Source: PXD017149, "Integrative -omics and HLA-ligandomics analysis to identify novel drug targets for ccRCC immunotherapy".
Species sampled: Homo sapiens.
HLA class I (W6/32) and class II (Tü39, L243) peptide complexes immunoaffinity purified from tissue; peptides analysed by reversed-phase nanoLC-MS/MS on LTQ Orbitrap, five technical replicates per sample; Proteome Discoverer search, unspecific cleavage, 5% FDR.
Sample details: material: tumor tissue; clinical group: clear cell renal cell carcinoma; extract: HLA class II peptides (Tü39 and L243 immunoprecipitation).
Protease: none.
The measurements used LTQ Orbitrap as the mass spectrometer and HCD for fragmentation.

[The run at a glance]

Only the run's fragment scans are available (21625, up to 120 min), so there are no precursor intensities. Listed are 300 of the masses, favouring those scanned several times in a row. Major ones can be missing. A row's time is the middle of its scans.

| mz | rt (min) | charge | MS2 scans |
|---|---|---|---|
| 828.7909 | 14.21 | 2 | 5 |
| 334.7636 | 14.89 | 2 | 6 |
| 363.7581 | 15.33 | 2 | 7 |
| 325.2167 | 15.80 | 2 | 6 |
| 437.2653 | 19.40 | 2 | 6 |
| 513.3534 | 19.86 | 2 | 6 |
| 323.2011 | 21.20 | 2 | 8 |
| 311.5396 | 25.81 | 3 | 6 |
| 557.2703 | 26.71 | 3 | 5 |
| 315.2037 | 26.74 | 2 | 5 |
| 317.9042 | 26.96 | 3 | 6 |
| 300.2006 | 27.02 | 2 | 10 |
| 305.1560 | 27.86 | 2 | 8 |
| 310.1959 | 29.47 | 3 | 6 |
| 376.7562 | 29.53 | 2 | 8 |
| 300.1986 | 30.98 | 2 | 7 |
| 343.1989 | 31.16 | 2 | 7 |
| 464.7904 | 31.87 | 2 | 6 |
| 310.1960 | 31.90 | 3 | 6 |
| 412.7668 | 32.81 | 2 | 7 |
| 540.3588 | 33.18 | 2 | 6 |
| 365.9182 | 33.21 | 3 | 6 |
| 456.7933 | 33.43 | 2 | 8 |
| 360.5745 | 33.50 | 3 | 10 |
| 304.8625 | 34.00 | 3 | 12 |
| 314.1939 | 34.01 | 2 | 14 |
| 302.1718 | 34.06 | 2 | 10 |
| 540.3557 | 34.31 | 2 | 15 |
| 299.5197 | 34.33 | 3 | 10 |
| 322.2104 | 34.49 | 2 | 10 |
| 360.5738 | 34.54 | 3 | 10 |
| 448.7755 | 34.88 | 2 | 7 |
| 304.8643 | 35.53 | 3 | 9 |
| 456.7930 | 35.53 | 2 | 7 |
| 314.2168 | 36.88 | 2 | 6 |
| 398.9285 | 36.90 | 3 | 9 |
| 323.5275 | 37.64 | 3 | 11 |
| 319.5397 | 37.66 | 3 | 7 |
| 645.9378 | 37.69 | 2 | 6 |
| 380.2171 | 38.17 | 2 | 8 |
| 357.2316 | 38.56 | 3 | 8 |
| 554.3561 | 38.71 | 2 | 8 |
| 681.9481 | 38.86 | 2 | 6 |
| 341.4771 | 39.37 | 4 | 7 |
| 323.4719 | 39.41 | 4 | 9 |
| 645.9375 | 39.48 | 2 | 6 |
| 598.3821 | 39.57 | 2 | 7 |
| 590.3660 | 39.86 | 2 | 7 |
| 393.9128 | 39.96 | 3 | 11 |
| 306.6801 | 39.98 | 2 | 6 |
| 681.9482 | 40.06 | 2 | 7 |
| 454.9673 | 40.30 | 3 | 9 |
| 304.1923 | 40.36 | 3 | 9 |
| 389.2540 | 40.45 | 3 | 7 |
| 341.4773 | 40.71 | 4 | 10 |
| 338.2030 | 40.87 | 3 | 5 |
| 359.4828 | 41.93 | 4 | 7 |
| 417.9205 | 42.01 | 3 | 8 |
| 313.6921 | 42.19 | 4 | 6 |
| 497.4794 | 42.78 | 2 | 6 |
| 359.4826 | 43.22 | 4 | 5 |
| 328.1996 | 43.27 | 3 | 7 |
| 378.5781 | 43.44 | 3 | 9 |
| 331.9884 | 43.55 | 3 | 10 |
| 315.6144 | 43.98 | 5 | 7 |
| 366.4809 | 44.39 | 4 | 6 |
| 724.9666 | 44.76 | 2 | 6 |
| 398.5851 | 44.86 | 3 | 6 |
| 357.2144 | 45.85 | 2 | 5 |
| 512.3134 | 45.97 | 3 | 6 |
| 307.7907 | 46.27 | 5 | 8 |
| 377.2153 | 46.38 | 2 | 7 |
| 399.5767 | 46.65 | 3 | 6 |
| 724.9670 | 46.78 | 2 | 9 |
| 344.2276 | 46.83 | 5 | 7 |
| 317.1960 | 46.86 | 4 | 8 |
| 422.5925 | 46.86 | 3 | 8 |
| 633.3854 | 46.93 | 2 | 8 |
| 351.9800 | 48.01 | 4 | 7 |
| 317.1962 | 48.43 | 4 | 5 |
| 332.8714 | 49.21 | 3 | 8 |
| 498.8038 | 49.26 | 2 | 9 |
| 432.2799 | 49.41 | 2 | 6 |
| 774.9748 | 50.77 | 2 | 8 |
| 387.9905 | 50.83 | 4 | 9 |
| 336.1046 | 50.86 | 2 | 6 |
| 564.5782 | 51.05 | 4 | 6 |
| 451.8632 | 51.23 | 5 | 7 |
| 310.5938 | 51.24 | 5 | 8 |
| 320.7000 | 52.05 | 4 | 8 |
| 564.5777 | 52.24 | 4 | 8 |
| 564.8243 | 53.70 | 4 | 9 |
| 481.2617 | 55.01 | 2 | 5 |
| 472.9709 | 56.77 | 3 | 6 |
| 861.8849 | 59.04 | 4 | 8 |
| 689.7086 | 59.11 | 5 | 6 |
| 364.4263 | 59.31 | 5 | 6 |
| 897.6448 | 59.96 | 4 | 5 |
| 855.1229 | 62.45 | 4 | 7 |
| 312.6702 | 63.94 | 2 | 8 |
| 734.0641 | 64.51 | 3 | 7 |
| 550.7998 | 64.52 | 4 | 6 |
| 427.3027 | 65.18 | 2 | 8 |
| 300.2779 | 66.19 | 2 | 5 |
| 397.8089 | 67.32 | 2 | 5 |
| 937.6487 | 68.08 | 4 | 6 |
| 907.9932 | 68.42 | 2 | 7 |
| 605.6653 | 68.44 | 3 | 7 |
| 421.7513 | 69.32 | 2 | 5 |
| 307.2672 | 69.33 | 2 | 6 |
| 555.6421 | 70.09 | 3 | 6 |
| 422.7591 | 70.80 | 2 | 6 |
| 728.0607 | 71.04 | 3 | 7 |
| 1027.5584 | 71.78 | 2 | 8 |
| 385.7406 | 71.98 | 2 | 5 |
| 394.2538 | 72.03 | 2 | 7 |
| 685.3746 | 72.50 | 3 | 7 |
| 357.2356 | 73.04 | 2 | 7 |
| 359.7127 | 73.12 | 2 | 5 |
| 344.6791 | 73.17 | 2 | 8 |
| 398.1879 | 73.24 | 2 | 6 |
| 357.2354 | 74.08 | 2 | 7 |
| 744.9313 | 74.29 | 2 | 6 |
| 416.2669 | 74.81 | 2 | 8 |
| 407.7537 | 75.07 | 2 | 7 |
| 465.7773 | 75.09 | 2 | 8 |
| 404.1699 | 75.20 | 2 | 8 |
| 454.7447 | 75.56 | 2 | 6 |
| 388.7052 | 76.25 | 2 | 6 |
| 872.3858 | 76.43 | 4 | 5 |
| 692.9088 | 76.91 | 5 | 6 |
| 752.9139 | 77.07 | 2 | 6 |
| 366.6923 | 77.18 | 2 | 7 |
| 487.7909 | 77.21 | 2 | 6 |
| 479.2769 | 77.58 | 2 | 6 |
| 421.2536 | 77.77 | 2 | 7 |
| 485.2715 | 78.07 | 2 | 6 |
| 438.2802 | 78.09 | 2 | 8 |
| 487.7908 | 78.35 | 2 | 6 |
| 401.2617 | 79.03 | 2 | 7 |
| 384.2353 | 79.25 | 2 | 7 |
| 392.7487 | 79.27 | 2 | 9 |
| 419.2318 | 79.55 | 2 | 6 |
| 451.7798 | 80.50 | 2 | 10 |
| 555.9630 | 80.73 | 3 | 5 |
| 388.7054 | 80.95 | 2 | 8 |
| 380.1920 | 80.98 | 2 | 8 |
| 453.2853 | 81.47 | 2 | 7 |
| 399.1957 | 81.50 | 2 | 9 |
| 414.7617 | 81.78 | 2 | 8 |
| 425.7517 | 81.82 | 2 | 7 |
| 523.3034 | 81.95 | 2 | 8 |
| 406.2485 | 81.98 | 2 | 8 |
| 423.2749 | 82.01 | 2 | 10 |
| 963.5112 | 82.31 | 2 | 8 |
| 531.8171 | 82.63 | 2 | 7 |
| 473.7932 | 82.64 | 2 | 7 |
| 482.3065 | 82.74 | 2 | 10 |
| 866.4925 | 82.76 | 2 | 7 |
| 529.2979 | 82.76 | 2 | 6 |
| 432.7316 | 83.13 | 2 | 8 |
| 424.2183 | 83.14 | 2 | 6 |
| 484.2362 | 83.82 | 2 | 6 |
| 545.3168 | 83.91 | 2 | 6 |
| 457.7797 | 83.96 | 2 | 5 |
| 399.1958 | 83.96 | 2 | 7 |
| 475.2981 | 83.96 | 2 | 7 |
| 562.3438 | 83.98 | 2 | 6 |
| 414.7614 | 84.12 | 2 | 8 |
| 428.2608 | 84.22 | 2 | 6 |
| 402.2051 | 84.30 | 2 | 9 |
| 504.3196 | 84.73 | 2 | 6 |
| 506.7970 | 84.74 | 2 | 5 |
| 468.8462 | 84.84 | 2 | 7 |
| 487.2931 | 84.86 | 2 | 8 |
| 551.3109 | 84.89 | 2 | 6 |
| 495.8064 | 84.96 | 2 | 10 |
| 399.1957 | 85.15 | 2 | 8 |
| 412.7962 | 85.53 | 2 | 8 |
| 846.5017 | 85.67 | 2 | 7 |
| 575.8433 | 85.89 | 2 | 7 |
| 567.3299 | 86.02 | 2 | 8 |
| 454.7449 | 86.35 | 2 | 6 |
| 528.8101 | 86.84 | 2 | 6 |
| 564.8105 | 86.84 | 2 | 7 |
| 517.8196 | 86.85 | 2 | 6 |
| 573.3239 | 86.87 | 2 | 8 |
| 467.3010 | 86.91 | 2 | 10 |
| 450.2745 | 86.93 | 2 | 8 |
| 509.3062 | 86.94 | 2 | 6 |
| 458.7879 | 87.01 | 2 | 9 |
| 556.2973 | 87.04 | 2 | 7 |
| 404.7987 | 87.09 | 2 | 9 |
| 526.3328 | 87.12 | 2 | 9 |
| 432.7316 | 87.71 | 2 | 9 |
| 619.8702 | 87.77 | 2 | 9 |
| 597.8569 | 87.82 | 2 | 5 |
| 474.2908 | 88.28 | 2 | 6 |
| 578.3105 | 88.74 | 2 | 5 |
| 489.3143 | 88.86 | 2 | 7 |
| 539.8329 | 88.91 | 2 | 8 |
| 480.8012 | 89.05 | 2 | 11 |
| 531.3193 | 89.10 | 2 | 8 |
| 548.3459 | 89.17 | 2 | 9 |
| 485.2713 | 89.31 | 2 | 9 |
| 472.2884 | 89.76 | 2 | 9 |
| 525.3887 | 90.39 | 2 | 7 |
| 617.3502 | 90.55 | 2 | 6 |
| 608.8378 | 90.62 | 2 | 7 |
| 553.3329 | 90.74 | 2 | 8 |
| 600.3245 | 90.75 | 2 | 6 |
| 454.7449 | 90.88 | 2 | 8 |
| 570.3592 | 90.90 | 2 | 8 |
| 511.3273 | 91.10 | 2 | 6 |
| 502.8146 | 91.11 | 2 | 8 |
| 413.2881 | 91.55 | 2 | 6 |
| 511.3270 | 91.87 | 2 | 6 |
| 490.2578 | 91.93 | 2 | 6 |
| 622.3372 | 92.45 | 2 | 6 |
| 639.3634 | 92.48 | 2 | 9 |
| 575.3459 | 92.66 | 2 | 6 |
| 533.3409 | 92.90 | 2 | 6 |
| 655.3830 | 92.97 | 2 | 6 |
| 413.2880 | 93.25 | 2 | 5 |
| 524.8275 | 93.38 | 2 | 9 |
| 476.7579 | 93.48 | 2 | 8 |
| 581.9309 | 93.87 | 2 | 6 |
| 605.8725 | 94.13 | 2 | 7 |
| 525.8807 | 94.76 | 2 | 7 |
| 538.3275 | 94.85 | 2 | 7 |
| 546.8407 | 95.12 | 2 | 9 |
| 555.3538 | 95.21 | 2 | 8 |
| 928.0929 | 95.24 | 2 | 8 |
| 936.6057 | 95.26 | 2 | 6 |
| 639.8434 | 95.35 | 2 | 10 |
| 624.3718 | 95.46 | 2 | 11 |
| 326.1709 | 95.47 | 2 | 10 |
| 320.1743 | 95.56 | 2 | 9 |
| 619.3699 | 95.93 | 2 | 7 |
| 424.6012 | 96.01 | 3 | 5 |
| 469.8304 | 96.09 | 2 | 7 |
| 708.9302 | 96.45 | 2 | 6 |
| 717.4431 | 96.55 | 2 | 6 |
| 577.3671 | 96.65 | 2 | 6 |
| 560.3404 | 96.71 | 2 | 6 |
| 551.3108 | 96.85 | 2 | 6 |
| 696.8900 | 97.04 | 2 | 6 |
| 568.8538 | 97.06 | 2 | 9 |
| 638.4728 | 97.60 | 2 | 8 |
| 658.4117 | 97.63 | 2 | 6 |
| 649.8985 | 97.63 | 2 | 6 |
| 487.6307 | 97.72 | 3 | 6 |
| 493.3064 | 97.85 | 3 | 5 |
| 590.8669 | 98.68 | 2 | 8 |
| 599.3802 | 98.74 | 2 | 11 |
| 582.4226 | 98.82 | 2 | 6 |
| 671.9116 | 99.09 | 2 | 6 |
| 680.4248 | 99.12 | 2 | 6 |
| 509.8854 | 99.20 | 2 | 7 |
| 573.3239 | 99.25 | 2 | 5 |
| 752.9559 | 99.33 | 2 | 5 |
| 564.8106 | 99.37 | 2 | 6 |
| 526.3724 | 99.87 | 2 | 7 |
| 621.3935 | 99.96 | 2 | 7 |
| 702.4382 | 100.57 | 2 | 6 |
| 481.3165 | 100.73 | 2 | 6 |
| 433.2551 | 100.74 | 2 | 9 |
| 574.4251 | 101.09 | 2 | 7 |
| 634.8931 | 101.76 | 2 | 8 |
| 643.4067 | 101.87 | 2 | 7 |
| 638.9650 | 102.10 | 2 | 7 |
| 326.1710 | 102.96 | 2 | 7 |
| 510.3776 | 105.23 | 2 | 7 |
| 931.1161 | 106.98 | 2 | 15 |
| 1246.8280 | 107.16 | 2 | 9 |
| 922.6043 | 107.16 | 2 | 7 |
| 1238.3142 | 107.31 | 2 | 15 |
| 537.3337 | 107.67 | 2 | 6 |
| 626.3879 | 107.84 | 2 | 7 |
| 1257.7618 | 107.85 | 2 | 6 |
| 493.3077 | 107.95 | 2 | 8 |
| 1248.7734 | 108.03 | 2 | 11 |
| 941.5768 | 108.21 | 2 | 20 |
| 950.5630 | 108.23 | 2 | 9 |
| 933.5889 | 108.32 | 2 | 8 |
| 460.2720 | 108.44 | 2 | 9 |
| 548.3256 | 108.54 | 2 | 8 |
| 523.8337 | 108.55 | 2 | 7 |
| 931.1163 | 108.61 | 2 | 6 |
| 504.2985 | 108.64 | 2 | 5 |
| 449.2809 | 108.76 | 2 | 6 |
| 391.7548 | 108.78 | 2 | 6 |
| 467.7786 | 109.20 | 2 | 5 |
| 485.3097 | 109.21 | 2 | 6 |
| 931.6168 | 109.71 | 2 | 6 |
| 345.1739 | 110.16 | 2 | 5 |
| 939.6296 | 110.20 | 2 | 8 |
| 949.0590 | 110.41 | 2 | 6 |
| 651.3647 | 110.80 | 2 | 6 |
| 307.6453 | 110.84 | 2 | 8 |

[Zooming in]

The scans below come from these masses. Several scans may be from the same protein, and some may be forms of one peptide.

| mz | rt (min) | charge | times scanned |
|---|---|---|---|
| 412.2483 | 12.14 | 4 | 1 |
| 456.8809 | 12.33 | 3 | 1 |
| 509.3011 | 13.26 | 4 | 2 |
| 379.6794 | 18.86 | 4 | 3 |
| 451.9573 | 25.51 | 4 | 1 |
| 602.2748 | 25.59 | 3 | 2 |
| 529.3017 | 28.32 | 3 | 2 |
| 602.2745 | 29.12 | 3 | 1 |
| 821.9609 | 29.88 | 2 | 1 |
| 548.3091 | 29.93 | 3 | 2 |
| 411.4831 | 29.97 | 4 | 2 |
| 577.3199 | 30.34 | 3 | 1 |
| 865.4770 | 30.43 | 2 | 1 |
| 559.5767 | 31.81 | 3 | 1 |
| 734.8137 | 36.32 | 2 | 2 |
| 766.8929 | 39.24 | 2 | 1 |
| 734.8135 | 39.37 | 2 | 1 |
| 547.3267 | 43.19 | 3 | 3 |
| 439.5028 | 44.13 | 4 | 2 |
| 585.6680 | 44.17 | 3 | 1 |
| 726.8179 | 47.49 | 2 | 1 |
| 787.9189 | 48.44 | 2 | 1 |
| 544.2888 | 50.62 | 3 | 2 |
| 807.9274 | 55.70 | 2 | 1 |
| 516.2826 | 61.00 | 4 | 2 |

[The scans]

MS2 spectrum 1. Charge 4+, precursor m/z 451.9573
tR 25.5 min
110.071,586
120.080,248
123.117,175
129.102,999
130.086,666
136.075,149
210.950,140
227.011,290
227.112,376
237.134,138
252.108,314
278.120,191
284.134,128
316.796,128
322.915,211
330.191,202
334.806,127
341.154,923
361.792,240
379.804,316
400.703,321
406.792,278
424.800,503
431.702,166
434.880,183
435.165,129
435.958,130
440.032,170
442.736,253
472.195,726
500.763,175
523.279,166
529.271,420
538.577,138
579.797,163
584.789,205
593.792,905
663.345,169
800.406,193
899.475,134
Match: KSGVYQHVTGEM[Oxidation]MGGHA (prob. 95%)
Peaks accounted for:
y4: 341.15
b11 2+: 593.79
y5: 472.20
imm H: 110.07
b10 2+: 529.27
y2: 227.11
b7 2+: 400.70
internal GGH: 252.11
b11-H2O 2+: 584.79
b7: 800.41
b9 2+: 500.76
b6: 663.35
imm Y: 136.08
internal HV: 237.13
b8: 899.48
prec-CH4SO 4+: 435.96
y3: 284.13

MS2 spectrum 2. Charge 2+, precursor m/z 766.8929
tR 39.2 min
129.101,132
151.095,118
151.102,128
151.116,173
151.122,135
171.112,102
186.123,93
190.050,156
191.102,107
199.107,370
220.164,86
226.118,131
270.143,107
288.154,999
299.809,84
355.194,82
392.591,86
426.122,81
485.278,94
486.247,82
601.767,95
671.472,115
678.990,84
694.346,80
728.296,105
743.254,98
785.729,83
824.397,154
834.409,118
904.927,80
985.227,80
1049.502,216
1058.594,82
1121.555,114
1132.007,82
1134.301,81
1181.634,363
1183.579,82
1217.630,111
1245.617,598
Match: GKPEPPAM[Oxidation]PQPVPTA (prob. 90%)
Peaks accounted for:
y3: 288.15
b12: 1245.62
b12-CH4SO: 1181.63
b10: 1049.50
b8: 824.40
y11: 1121.56
a12: 1217.63
y2: 191.10
y3-H2O: 270.14
b2: 186.12
internal KPE: 355.19

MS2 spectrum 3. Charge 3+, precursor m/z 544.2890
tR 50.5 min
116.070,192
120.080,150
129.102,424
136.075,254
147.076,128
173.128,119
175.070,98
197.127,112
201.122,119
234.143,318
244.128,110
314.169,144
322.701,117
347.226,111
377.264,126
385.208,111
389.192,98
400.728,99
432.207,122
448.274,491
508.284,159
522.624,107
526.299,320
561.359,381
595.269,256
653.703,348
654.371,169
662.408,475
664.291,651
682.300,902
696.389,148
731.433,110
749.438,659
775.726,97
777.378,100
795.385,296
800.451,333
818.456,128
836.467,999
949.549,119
Match: KDSTYSLSSTLTLSK (prob. 99%)
Peaks accounted for:
y8: 836.47
b6: 682.30
y7: 749.44
b6-H2O: 664.29
y4: 448.27
y6: 662.41
y1-H2O: 129.10
y5: 561.36
y2: 234.14
b7: 795.39
b5: 595.27
imm Y: 136.08
y8-H2O: 818.46
internal SS-CO: 147.08
b4: 432.21
internal SL-CO: 173.13
y9: 949.55
internal SL: 201.12
y6-H2O 2+: 322.70
y3: 347.23
b2: 244.13
b7-H2O: 777.38
internal SS: 175.07
b7-H2O 2+: 389.19

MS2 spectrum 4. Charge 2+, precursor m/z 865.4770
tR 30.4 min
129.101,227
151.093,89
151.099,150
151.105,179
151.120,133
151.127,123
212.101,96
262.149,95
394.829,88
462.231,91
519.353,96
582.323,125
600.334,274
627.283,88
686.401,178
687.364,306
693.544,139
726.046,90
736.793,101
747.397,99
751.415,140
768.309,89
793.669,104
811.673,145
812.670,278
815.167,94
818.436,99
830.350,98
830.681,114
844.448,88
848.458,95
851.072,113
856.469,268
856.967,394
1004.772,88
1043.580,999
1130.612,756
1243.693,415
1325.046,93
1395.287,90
Match: GTAEKLSPKAATLAERS (prob. 99%)
Peaks accounted for:
y10: 1043.58
y11: 1130.61
y12: 1243.69
prec-NH3 2+: 856.97
b7: 687.36
b6: 600.33
prec-H2O 2+: 856.47
y13 2+: 686.40
b6-H2O: 582.32
y7: 747.40
y8: 818.44
b3-H2O: 212.10
y2: 262.15
y4: 462.23

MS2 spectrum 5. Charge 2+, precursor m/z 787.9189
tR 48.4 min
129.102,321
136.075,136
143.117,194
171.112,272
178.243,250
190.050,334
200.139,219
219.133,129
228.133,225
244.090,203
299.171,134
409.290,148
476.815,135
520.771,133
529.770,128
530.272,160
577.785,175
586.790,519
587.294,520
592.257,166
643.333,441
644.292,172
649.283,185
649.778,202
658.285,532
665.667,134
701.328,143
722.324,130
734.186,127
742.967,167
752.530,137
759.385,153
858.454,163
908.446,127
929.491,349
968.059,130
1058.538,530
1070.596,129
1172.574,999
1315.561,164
Match: VATKTVEEAENIAVT (prob. 99%)
Peaks accounted for:
b11: 1172.57
b10: 1058.54
b11 2+ iso1: 587.29
b11 2+: 586.79
b12 2+: 643.33
b9: 929.49
b2: 171.11
internal NI: 228.13
internal NI-CO: 200.14
internal EN: 244.09
a2: 143.12
b11-H2O 2+: 577.79
b8: 858.45
b10 2+ iso1: 530.27
internal NIA: 299.17
y2: 219.13
b10 2+: 529.77

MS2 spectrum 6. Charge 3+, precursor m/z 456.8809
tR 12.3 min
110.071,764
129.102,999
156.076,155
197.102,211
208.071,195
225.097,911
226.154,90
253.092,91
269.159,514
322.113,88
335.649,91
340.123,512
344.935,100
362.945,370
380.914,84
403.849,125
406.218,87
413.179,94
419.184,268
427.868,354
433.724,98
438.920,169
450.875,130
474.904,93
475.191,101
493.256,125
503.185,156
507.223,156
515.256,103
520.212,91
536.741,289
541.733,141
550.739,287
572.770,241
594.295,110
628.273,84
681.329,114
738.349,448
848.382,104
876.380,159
Match: SHDYKGSTSHHL (prob. 99%)
Peaks accounted for:
b2: 225.10
imm H: 110.07
y2: 269.16
b3: 340.12
y7: 738.35
y11 3+: 427.87
b10 2+: 550.74
y10 2+: 572.77
a2: 197.10
b8: 876.38
b4: 503.19
b10-H2O 2+: 541.73
prec-H2O 3+: 450.88
y6: 681.33
y5: 594.30
a8: 848.38
y9 2+: 515.26
a4: 475.19
y8 2+: 433.72
internal STSH: 413.18
internal HD: 253.09
b6-H2O 2+: 335.65
b3-H2O: 322.11
y3: 406.22

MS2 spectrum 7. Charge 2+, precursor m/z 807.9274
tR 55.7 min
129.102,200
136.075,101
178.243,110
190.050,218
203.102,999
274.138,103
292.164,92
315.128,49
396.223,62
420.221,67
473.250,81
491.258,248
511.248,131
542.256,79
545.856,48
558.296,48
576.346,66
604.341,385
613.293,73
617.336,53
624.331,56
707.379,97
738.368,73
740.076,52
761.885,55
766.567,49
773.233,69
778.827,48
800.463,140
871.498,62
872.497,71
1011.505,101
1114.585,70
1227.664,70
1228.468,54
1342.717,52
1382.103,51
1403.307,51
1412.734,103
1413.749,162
Match: GAYKAIPVAQDLNAPS (prob. 99%)
Peaks accounted for:
y2: 203.10
b6: 604.34
b5: 491.26
b14 iso1: 1413.75
b8: 800.46
internal PVAQD: 511.25
y3: 274.14
b14: 1412.73
imm Y: 136.08
y10: 1011.51
internal YK: 292.16
b5-H2O: 473.25
b12: 1227.66
b11: 1114.59
b4: 420.22
a6: 576.35
b9: 871.50
internal PVAQ: 396.22
internal PVAQDL: 624.33
internal AQD: 315.13

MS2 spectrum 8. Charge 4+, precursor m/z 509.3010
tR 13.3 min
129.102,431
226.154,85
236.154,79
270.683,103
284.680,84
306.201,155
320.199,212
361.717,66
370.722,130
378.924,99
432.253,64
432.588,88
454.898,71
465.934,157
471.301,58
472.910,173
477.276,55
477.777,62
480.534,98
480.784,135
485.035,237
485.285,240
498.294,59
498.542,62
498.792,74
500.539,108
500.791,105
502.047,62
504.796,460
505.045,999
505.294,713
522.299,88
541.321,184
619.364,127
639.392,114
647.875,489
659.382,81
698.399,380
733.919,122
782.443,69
Match: KKSVPASNAIAYKAGLIFR (prob. 45%); KVVTFAGHLQRVARPRAQ (prob. 15%); another sequence or form (prob. 40%)
Peaks accounted for, taking the likeliest candidate:
prec-NH3 4+: 505.05
prec-NH3 4+ iso1: 505.29
prec-H2O 4+: 504.80
b2 2+: 129.10
b7: 698.40
b6 2+: 306.20
b5 2+: 270.68
y6-NH3: 659.38
b10 2+: 498.79
b14 3+: 477.28

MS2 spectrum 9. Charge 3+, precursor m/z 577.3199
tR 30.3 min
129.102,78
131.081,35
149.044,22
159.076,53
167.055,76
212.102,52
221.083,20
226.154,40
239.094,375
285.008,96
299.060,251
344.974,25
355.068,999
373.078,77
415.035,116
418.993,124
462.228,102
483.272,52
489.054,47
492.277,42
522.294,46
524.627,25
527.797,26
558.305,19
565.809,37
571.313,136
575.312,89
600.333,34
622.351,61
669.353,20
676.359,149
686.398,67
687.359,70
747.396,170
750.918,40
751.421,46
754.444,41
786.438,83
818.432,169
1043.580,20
Same neutral mass as scan 4, at another charge and at about the same time. Shared peaks include that scan's b6, b7, y4, y7, y8, y10 and y13 2+.
Match: GTAEKLSPKAATLAERS (prob. 99%)
Peaks accounted for:
y7: 747.40
y8: 818.43
y6: 676.36
prec-H2O 3+: 571.31
y4: 462.23
y5: 575.31
y15 2+: 786.44
b7: 687.36
y13 2+: 686.40
y12 2+: 622.35
b2: 159.08
b3-H2O: 212.10
b10-H2O 2+: 483.27
y10 2+: 522.29
y14 2+ iso1: 751.42
b10 2+: 492.28
y14 2+: 750.92
y11 2+: 565.81
a2: 131.08
b6: 600.33
b11 2+: 527.80
y15 3+: 524.63
y10: 1043.58
b7-H2O: 669.35
y16 3+: 558.31

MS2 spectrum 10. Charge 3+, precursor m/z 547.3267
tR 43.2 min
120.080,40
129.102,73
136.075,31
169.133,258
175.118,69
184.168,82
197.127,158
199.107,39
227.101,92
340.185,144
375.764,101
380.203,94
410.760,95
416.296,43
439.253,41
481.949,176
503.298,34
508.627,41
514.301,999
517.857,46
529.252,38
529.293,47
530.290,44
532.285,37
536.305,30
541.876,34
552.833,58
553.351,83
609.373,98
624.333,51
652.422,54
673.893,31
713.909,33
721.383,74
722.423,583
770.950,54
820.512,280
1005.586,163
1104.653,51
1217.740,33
Match: VPPELVGQPAVHLKR (prob. 99%)
Peaks accounted for:
y14 3+: 514.30
y13 2+: 722.42
y7: 820.51
a2: 169.13
y13 3+: 481.95
y9: 1005.59
b2: 197.13
internal PEL: 340.19
y11 2+: 609.37
y7 2+: 410.76
internal PE: 227.10
y4: 553.35
y1: 175.12
y10 2+: 552.83
y14 2+: 770.95
y5: 652.42
y10: 1104.65
internal PELVGQ: 624.33
y3: 416.30
internal PELV: 439.25
internal PE-CO: 199.11
y9 2+: 503.30
y13-NH3 2+: 713.91
y11: 1217.74
y12 2+: 673.89
b5: 536.31

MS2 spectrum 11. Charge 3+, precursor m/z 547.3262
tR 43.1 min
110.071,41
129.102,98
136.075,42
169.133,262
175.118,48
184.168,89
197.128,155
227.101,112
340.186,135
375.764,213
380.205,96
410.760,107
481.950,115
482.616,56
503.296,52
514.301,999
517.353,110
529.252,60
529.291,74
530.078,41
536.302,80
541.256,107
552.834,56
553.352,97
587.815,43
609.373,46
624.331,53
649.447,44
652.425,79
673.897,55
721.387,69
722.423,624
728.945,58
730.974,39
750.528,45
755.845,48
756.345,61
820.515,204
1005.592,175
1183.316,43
Same precursor as scan 10 and at about the same time. Recurring here: that scan's y9, y9 2+, y10 2+, y11 2+, y12 2+, y13 2+, y13 3+ and y14 3+.
Match: VPPELVGQPAVHLKR (prob. 99%)
Peaks accounted for:
y14 3+: 514.30
y13 2+: 722.42
a2: 169.13
y7: 820.52
y9: 1005.59
b2: 197.13
internal PEL: 340.19
y13 3+: 481.95
internal PE: 227.10
y7 2+: 410.76
y4: 553.35
b5: 536.30
y5: 652.43
y10 2+: 552.83
y12 2+: 673.90
internal PELVGQ: 624.33
y9 2+: 503.30
y1: 175.12
y11 2+: 609.37
imm H: 110.07

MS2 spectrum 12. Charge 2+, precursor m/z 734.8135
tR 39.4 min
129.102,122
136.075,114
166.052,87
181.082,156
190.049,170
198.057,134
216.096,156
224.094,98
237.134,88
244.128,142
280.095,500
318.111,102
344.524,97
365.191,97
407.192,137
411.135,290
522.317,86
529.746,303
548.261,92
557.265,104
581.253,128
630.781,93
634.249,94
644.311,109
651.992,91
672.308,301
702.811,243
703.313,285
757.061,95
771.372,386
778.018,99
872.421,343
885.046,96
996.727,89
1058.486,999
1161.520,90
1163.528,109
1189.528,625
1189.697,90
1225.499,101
Match: SGVYQHVTGEMM[Oxidation]GG (prob. 98%)
Peaks accounted for:
b10: 1058.49
b11: 1189.53
y3: 280.10
b7: 771.37
b8: 872.42
b10 2+: 529.75
b6: 672.31
y4: 411.14
prec-CH4SO 2+ iso1: 703.31
prec-CH4SO 2+: 702.81
y3-CH4SO: 216.10
b3: 244.13
b4: 407.19
imm Y: 136.08
a6: 644.31
internal GEM: 318.11
y11: 1225.50
internal QHV: 365.19
y7-CH4SO: 634.25
a11: 1161.52
internal HV: 237.13

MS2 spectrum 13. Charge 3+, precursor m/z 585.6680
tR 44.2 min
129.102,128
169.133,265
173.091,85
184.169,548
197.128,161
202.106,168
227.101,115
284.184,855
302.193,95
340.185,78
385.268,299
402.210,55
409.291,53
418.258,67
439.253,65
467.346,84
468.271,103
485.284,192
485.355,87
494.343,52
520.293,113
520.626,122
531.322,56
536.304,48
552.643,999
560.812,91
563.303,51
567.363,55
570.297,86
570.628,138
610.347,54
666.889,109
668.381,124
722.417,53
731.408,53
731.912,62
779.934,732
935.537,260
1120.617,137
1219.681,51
Compared with scan 10, this peptide measures about 115.02 Da heavier. Shared peaks include scan 10's b2 and b5. Shifted by that mass, divided by the ion's charge: scan 10's y3 to 531.32 (y4 here), y4 to 668.38 (y5 here), y7 to 935.54 (y8 here), y7 2+ to 468.27 (y8 2+ here), y9 to 1120.62 (y10 here).
Match: VPPELVGQPAVHLKRD (prob. 99%)
Peaks accounted for:
y15 3+: 552.64
y14 2+: 779.93
a2: 169.13
y8: 935.54
b2: 197.13
y10: 1120.62
y5: 668.38
y14 3+ iso1: 520.63
y14 3+: 520.29
y12 2+: 666.89
y8 2+: 468.27
y10 2+: 560.81
internal PEL: 340.19
internal PELV: 439.25
y13 2+ iso1: 731.91
y4: 531.32
y11 2+: 610.35
y13 2+: 731.41
y11: 1219.68
b5: 536.30

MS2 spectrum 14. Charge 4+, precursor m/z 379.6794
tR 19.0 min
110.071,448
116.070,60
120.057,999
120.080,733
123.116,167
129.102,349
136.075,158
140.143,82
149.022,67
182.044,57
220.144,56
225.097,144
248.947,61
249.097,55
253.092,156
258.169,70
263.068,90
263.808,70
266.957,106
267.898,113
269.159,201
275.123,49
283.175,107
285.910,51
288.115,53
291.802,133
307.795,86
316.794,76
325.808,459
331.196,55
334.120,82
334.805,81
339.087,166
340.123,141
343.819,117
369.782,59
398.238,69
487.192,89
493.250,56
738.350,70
Relative to scan 6, the neutral mass is about 147.07 Da heavier. The peaks in common include that scan's y2 and y7. Moved by the same mass: scan 6's b3 to 487.19 (b4 here).
Match: FSHDYKGSTSHHL (prob. 90%)
Peaks accounted for:
imm F: 120.08
imm H: 110.07
y2: 269.16
y3 3+: 136.08
internal SHD: 340.12
b4: 487.19
y7: 738.35
y4: 493.25

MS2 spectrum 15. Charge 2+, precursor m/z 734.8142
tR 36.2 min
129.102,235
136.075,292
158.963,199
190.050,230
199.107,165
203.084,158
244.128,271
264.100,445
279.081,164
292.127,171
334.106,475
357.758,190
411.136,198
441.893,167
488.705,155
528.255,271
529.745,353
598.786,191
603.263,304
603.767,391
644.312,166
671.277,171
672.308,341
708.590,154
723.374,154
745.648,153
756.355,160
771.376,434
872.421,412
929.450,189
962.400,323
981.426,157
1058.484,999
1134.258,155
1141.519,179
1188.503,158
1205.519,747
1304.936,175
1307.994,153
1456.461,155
Same precursor as scan 12, but 3 min earlier. A modification may sit on another residue here, which would move the fragments between the two sites. The peaks in common include scan 12's b3, b6, b7, b8, b10, b10 2+ and y4.
Match: SGVYQHVTGEM[Oxidation]MGG (prob. 99%)
Peaks accounted for:
b10: 1058.48
b11: 1205.52
internal GEM[Oxidation]: 334.11
y3: 264.10
b7: 771.38
b8: 872.42
b11 2+ iso1: 603.77
b10 2+: 529.75
b6: 672.31
b11 2+: 603.26
imm Y: 136.08
b3: 244.13
internal VYQH: 528.26
y4: 411.14
b9: 929.45
b11-CH4SO: 1141.52
internal YQ: 292.13
a6: 644.31
internal M[Oxidation]M: 279.08
b11-NH3: 1188.50

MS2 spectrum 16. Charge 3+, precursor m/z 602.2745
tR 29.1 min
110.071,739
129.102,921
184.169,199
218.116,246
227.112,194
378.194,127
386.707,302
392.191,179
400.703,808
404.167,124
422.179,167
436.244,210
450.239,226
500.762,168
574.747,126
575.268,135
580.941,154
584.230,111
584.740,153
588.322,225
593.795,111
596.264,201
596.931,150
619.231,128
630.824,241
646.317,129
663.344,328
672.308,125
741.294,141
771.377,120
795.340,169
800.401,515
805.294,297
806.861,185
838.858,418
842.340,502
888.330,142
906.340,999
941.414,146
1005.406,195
The same neutral mass as scan 1, at another charge, but 4 min later. A modification may sit on another residue here, which would move the fragments between the two sites. Shared peaks include scan 1's b6, b7, b7 2+, b9 2+, b11 2+ and y2.
Match: KSGVYQHVTGEMM[Oxidation]GGHA (prob. 60%); KSGVYQHVTGEM[Oxidation]MGGHA (prob. 40%)
Peaks accounted for, taking the likeliest candidate:
y9: 906.34
b7 2+: 400.70
imm H: 110.07
b7: 800.40
y9-CH4SO: 842.34
y16 2+: 838.86
b6: 663.34
y8: 805.29
b8 2+: 450.24
prec-H2O 3+: 596.26
y10: 1005.41
y2: 227.11
y16-CH4SO 2+: 806.86
b7-NH3 2+: 392.19
y15 2+: 795.34
b9 2+: 500.76
prec-CH4SO 3+: 580.94
y10-CH4SO: 941.41
y9-H2O: 888.33
y8-CH4SO: 741.29
b6-NH3: 646.32
y6: 619.23
b11 2+: 593.80

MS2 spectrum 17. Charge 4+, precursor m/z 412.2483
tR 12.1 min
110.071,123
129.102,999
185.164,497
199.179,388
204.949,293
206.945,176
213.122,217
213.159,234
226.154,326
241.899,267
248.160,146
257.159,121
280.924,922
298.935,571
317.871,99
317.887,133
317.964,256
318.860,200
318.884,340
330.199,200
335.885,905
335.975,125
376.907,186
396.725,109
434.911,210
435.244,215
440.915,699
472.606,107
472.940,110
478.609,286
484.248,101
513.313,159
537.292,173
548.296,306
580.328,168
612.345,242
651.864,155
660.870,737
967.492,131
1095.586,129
Match: VLLPKKTESHHKTK (prob. 99%)
Peaks accounted for:
y1-H2O: 129.10
y11 2+: 660.87
y11 3+: 440.92
a2: 185.16
y9 2+: 548.30
y12 3+: 478.61
y10 2+: 612.35
b2: 213.16
y4: 513.31
y11-H2O 2+: 651.86
y2: 248.16
y8: 967.49
y9: 1095.59
imm H: 110.07
y4 2+: 257.16
y8 2+: 484.25

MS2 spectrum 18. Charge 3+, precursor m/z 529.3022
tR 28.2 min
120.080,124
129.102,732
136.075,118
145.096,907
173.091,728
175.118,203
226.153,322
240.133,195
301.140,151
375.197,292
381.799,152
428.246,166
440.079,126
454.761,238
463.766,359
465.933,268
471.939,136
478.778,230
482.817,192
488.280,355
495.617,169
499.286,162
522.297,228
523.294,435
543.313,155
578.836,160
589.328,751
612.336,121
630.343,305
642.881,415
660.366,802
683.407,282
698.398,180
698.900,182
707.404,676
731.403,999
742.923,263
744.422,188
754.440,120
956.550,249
Match: TAEKLSPKAATLAER (prob. 99%)
Peaks accounted for:
y7: 731.40
a2: 145.10
y6: 660.37
y5: 589.33
b2: 173.09
y13 2+: 707.40
prec-H2O 3+: 523.29
y12 2+: 642.88
b9 2+: 463.77
y4: 488.28
internal PK: 226.15
b6: 630.34
y3: 375.20
y14 2+: 742.92
y9: 956.55
b9-H2O 2+: 454.76
y9 2+: 478.78
y10 2+: 522.30
y1: 175.12
y13-H2O 2+ iso1: 698.90
y13-H2O 2+: 698.40
y14 3+: 495.62
b8 2+: 428.25
b10 2+: 499.29
y11 2+: 578.84
b5: 543.31
y13 3+: 471.94
b6-H2O: 612.34

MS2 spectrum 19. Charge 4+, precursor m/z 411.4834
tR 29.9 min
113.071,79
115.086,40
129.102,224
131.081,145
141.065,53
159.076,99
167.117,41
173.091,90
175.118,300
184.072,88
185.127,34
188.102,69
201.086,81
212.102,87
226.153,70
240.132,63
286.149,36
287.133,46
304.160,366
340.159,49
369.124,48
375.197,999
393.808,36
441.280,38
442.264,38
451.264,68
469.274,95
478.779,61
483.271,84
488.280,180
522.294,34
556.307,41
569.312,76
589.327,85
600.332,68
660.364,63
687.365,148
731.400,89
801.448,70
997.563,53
Relative to scan 18, this peptide measures about 57.02 Da heavier. Recurring here: that scan's y1, y3, y4, y5, y6, y7, y9 2+ and y10 2+. Shifted by that mass: scan 18's b5 to 600.33 (b6 here), b6 to 687.37 (b7 here).
Match: GTAEKLSPKAATLAER (prob. 99%)
Peaks accounted for:
y3: 375.20
y2: 304.16
y1: 175.12
y4: 488.28
b7: 687.37
a2: 131.08
b2: 159.08
internal PKAAT: 469.27
internal TA: 173.09
y7: 731.40
b3-H2O: 212.10
y5: 589.33
b10-H2O 2+: 483.27
internal AE: 201.09
b12-H2O 2+: 569.31
internal PK: 226.15
y3 2+: 188.10
b6: 600.33
y6: 660.36
y9 2+: 478.78
b2-H2O: 141.07
y2-NH3: 287.13
internal AEKL: 442.26
y2-H2O: 286.15
y10 2+: 522.29
internal LA: 185.13

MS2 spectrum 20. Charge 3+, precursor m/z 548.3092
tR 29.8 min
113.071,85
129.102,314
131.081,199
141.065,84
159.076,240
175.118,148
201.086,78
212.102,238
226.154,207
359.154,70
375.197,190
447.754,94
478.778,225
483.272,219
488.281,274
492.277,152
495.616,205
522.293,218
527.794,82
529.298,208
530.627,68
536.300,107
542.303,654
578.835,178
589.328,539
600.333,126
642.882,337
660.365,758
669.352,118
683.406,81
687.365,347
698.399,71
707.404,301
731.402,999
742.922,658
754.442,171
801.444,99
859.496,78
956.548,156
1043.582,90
The same neutral mass as scan 19, in a different charge state and at about the same time. Recurring here: scan 19's y1, y3, y4, y5, y6, y7, y9 2+ and y10 2+.
Match: GTAEKLSPKAATLAER (prob. 99%)
Peaks accounted for:
y7: 731.40
y6: 660.37
y14 2+: 742.92
prec-H2O 3+: 542.30
y5: 589.33
b7: 687.37
y12 2+: 642.88
y13 2+: 707.40
y4: 488.28
b2: 159.08
b3-H2O: 212.10
y9 2+: 478.78
b10-H2O 2+: 483.27
y10 2+: 522.29
y15 3+: 529.30
internal PK: 226.15
y14 3+: 495.62
a2: 131.08
y3: 375.20
y11 2+: 578.84
y9: 956.55
b10 2+: 492.28
y1: 175.12
b6: 600.33
b7-H2O: 669.35
b9-H2O 2+: 447.75
y10: 1043.58
b2-H2O: 141.07
b11 2+: 527.79
y8: 859.50
internal AE: 201.09
y13-H2O 2+: 698.40
b4: 359.15

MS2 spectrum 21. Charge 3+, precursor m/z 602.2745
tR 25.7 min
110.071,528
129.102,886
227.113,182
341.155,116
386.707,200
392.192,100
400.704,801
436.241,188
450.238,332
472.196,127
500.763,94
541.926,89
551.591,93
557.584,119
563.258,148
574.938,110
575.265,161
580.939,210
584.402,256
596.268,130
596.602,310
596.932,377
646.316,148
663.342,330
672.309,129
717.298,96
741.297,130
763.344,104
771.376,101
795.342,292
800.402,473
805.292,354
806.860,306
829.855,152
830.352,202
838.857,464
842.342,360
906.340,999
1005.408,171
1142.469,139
The same neutral mass as scan 1, at another charge and at about the same time. Recurring here: scan 1's b6, b7, b7 2+, b9 2+, y2, y4 and y5.
Match: KSGVYQHVTGEM[Oxidation]MGGHA (prob. 90%); KSGVYQHVTGEMM[Oxidation]GGHA (prob. 5%)
Peaks accounted for, taking the likeliest candidate:
y9: 906.34
b7 2+: 400.70
imm H: 110.07
b7: 800.40
y16 2+: 838.86
prec-NH3 3+ iso1: 596.93
y9-CH4SO: 842.34
y8: 805.29
b8 2+: 450.24
b6: 663.34
prec-NH3 3+: 596.60
y16-CH4SO 2+: 806.86
y15 2+: 795.34
prec-CH4SO 3+: 580.94
y16-H2O 2+ iso1: 830.35
y2: 227.11
y10: 1005.41
y16-H2O 2+: 829.86
b6-NH3: 646.32
y11: 1142.47
y8-CH4SO: 741.30
prec-H2O 3+: 596.27
y5: 472.20
y4: 341.16
y15-CH4SO 2+: 763.34
b7-NH3 2+: 392.19
y13 2+: 717.30
b9 2+: 500.76

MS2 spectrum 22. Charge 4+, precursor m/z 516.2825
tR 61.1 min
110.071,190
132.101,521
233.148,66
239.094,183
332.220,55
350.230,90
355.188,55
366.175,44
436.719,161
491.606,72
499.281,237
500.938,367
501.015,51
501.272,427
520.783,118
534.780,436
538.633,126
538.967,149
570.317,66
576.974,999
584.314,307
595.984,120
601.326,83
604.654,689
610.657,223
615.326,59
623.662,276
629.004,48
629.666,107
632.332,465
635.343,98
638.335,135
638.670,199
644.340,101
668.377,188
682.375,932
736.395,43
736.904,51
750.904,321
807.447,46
Match: PRDSPRYPVVPVHLDTTI (prob. 99%)
Peaks accounted for:
b15 3+: 576.97
b12 2+: 682.38
y1: 132.10
b9 2+: 534.78
b13 3+ iso1: 501.27
b13 3+: 500.94
b13 2+: 750.90
b10 2+: 584.31
b16 3+: 610.66
imm H: 110.07
b7 2+: 436.72
b14 3+ iso1: 538.97
b14 3+: 538.63
b17 3+: 644.34
y2: 233.15
b6 2+: 355.19
b14 2+: 807.45
internal HLD: 366.18

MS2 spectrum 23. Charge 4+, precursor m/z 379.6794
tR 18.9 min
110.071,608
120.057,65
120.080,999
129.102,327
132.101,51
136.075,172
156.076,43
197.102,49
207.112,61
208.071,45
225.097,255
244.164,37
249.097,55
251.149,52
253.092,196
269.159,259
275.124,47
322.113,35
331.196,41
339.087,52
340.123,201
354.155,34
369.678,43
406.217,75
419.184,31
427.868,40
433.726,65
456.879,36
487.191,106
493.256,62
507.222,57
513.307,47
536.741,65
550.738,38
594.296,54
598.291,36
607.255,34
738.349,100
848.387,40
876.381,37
Same precursor as scan 14 and at about the same time. The peaks in common include that scan's b4, y2, y3 3+ and y7.
Match: FSHDYKGSTSHHL (prob. 99%)
Peaks accounted for:
imm F: 120.08
imm H: 110.07
y2: 269.16
internal SH: 225.10
internal SHD: 340.12
internal HD: 253.09
y3 3+: 136.08
b4: 487.19
y7: 738.35
y3: 406.22
y8 2+: 433.73
a2: 207.11
y5: 594.30
y2-H2O: 251.15
y1: 132.10
internal SH-CO: 197.10
internal HH: 275.12
y7 2+: 369.68
y11 3+: 427.87
y12 3+: 456.88
internal SHD-H2O: 322.11
b3-H2O: 354.16

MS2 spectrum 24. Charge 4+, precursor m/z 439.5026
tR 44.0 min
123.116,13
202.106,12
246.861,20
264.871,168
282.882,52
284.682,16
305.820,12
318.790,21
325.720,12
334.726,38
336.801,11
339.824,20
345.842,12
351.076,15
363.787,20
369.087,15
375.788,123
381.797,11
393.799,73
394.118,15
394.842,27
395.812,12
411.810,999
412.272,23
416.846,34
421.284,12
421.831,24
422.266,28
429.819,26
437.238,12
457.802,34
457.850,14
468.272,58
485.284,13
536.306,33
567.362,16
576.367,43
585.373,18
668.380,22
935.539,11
The same neutral mass as scan 13, at another charge and at about the same time. The peaks in common include scan 13's b5, y5, y8 and y8 2+.
Match: VPPELVGQPAVHLKRD (prob. 60%); another sequence or form (prob. 40%)
Peaks accounted for:
y8 2+: 468.27
b5: 536.31
y5: 668.38
y8: 935.54

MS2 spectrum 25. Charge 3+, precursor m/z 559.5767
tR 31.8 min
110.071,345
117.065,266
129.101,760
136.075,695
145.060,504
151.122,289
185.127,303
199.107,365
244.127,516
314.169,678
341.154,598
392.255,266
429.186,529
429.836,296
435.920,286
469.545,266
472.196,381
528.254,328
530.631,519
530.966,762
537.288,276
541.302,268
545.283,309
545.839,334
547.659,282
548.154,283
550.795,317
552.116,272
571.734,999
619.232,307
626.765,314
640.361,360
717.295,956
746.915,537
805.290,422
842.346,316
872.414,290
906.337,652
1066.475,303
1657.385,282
Against scan 21, the neutral mass is about 128.09 Da lighter. Recurring here: that scan's y4, y5, y8, y9 and y13 2+.
Match: SGVYQHVTGEM[Oxidation]MGGHA (prob. 90%); SGVYQHVTGEMM[Oxidation]GGHA (prob. 5%)
Peaks accounted for, taking the likeliest candidate:
y11 2+: 571.73
y13 2+: 717.30
imm Y: 136.08
y9: 906.34
y4: 341.15
internal YQH: 429.19
b3: 244.13
b2: 145.06
y8: 805.29
y5: 472.20
imm H: 110.07
internal VYQH: 528.25
y9-CH4SO: 842.35
y6: 619.23
b8: 872.41
a2: 117.07

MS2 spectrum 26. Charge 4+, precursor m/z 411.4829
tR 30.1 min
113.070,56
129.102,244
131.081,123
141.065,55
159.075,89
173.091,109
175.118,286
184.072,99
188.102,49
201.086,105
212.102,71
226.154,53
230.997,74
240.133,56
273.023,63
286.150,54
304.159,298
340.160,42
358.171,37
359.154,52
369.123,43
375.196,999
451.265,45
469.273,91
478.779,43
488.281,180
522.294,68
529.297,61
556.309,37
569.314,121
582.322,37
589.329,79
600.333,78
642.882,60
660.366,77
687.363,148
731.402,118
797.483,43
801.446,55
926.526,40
The same precursor as scan 19 and at about the same time. The peaks in common include scan 19's y3, y3 2+, y4, y5, y6, y7, y9 2+ and y10 2+.
Match: GTAEKLSPKAATLAER (prob. 99%)
Peaks accounted for:
y3: 375.20
y2: 304.16
y1: 175.12
y4: 488.28
b7: 687.36
a2: 131.08
b12-H2O 2+: 569.31
y7: 731.40
internal TA: 173.09
internal AE: 201.09
internal PKAAT: 469.27
b2: 159.08
y5: 589.33
b6: 600.33
y6: 660.37
b3-H2O: 212.10
y10 2+: 522.29
y15 3+: 529.30
y12 2+: 642.88
b2-H2O: 141.07
y2-H2O: 286.15
internal PK: 226.15
b4: 359.15
y3 2+: 188.10
y9 2+: 478.78
b6-H2O: 582.32
y3-NH3: 358.17

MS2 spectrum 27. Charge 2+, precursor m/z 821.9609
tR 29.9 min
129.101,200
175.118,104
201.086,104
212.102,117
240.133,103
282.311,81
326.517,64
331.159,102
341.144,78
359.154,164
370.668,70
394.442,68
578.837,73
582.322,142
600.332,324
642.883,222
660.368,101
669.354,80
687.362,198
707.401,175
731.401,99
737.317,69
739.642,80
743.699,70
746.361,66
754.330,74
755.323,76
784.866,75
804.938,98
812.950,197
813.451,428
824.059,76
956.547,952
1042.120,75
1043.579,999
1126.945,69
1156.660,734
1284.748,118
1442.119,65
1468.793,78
The same neutral mass as scan 20, in a different charge state and at about the same time. Shared peaks include that scan's y1, y6, y7, y9, y10, y11 2+, y12 2+ and y13 2+.
Match: GTAEKLSPKAATLAER (prob. 99%)
Peaks accounted for:
y10: 1043.58
y9: 956.55
y11: 1156.66
b6: 600.33
y12 2+: 642.88
b7: 687.36
prec-H2O 2+: 812.95
y13 2+: 707.40
b4: 359.15
b6-H2O: 582.32
y12: 1284.75
b3-H2O: 212.10
internal AE: 201.09
y1: 175.12
a4: 331.16
y6: 660.37
y7: 731.40
b7-H2O: 669.35
b15: 1468.79
b4-H2O: 341.14
y11 2+: 578.84

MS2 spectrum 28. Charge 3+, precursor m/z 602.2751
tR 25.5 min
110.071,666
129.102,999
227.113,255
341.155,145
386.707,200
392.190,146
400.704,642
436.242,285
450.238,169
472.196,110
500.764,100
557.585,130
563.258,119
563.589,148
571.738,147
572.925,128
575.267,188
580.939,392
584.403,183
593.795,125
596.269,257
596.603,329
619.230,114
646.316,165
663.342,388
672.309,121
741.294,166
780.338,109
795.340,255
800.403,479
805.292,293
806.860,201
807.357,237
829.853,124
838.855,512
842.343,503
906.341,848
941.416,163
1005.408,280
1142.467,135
Same precursor as scan 21 and at about the same time. Shared peaks include that scan's y4, y5, y8, y9, y10, y11, y15 2+ and y16 2+.
Match: KSGVYQHVTGEM[Oxidation]MGGHA (prob. 90%); KSGVYQHVTGEMM[Oxidation]GGHA (prob. 10%)
Peaks accounted for, taking the likeliest candidate:
y9: 906.34
imm H: 110.07
b7 2+: 400.70
y16 2+: 838.86
y9-CH4SO: 842.34
b7: 800.40
prec-CH4SO 3+: 580.94
b6: 663.34
prec-NH3 3+: 596.60
y8: 805.29
y10: 1005.41
prec-H2O 3+: 596.27
y2: 227.11
y15 2+: 795.34
y16-CH4SO 2+ iso1: 807.36
y16-CH4SO 2+: 806.86
b8 2+: 450.24
y8-CH4SO: 741.29
b6-NH3: 646.32
y10-CH4SO: 941.42
y11 2+: 571.74
b7-NH3 2+: 392.19
y4: 341.16
y11: 1142.47
b11 2+: 593.80
y16-H2O 2+: 829.85
y6: 619.23
y5: 472.20
b9 2+: 500.76

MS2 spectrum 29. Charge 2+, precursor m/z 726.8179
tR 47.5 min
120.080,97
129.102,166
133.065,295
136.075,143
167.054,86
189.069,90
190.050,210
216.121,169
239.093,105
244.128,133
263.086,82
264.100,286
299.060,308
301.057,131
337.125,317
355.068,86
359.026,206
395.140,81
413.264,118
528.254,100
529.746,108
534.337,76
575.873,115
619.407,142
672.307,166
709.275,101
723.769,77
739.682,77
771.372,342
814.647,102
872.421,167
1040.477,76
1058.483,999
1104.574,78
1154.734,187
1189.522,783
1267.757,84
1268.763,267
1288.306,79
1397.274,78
Against scan 12, the neutral mass is about 15.99 Da lighter. Shared peaks include that scan's b3, b6, b7, b8, b10, b10 2+ and b11. Shifted by that mass: that scan's y3 to 264.10, y4 to 395.14.
Match: SGVYQHVTGEMMGG (prob. 99%)
Peaks accounted for:
b10: 1058.48
b11: 1189.52
b7: 771.37
y3: 264.10
b8: 872.42
b6: 672.31
imm Y: 136.08
b3: 244.13
b10 2+: 529.75
internal VYQH: 528.25
internal MG: 189.07
internal MM: 263.09
y4: 395.14
b10-H2O: 1040.48

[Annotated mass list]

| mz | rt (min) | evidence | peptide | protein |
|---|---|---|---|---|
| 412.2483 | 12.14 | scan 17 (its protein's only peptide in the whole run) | VLLPKKTESHHKTK | H2AC14 (rests on one peptide) |
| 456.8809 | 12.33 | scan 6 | SHDYKGSTSHHL | APOB |
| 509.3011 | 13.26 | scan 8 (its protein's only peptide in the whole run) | KKSVPASNAIAYKAGLIFR (only a guess) | DENND4C, if the peptide is right (rests on one peptide) |
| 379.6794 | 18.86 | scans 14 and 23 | FSHDYKGSTSHHL | APOB |
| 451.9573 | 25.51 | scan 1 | KSGVYQHVTGEM[Oxidation]MGGHA | CTSB |
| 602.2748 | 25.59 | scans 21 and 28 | KSGVYQHVTGEM[Oxidation]MGGHA (site uncertain) | CTSB |
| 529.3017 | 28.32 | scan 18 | TAEKLSPKAATLAER | SERPINH1 |
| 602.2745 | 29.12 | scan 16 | KSGVYQHVTGEMM[Oxidation]GGHA (site uncertain) | CTSB |
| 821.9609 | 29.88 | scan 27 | GTAEKLSPKAATLAER | SERPINH1 |
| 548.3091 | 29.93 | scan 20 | GTAEKLSPKAATLAER | SERPINH1 |
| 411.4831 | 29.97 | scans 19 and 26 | GTAEKLSPKAATLAER | SERPINH1 |
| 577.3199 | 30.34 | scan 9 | GTAEKLSPKAATLAERS | SERPINH1 |
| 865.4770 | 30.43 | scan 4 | GTAEKLSPKAATLAERS | SERPINH1 |
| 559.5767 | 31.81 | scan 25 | SGVYQHVTGEM[Oxidation]MGGHA (site uncertain) | CTSB |
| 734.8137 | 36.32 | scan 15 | SGVYQHVTGEM[Oxidation]MGG | CTSB |
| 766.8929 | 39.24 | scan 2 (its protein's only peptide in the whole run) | GKPEPPAM[Oxidation]PQPVPTA | RPS3 (rests on one peptide) |
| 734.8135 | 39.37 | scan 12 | SGVYQHVTGEMM[Oxidation]GG | CTSB |
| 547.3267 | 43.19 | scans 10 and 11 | VPPELVGQPAVHLKR | CAPN1 |
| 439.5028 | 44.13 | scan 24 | VPPELVGQPAVHLKRD (uncertain) | CAPN1, if the peptide is right |
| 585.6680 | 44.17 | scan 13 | VPPELVGQPAVHLKRD | CAPN1 |
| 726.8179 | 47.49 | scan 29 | SGVYQHVTGEMMGG | CTSB |
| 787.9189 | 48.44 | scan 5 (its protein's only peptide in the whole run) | VATKTVEEAENIAVT | SNCG (rests on one peptide) |
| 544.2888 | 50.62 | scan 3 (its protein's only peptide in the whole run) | KDSTYSLSSTLTLSK | IGKC (or a close relative) (rests on one peptide) |
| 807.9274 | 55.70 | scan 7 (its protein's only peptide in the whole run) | GAYKAIPVAQDLNAPS | SPP1 (rests on one peptide) |
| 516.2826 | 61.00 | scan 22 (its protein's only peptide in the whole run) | PRDSPRYPVVPVHLDTTI | RNASE3 (rests on one peptide) |

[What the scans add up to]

- Scans 1, 12, 15, 16, 21, 25, 28 and 29: 3 peptides of Cathepsin B (CTSB, P07858). These scans cover residues 263-279 of its 339 residues.
- Scans 4, 9, 18, 19, 20, 26 and 27: 3 peptides of Serpin H1 (SERPINH1, P50454). These scans cover residues 31-47 of its 418 residues.
- Scans 6, 14 and 23: 2 peptides of Apolipoprotein B-100 (APOB, P04114). These scans cover residues 1942-1954 of its 4563 residues.
- Scans 10, 11 and 13: 2 peptides of Calpain-1 catalytic subunit (CAPN1, P07384). These scans cover residues 448-463 of its 714 residues. Scan 24 may belong here too.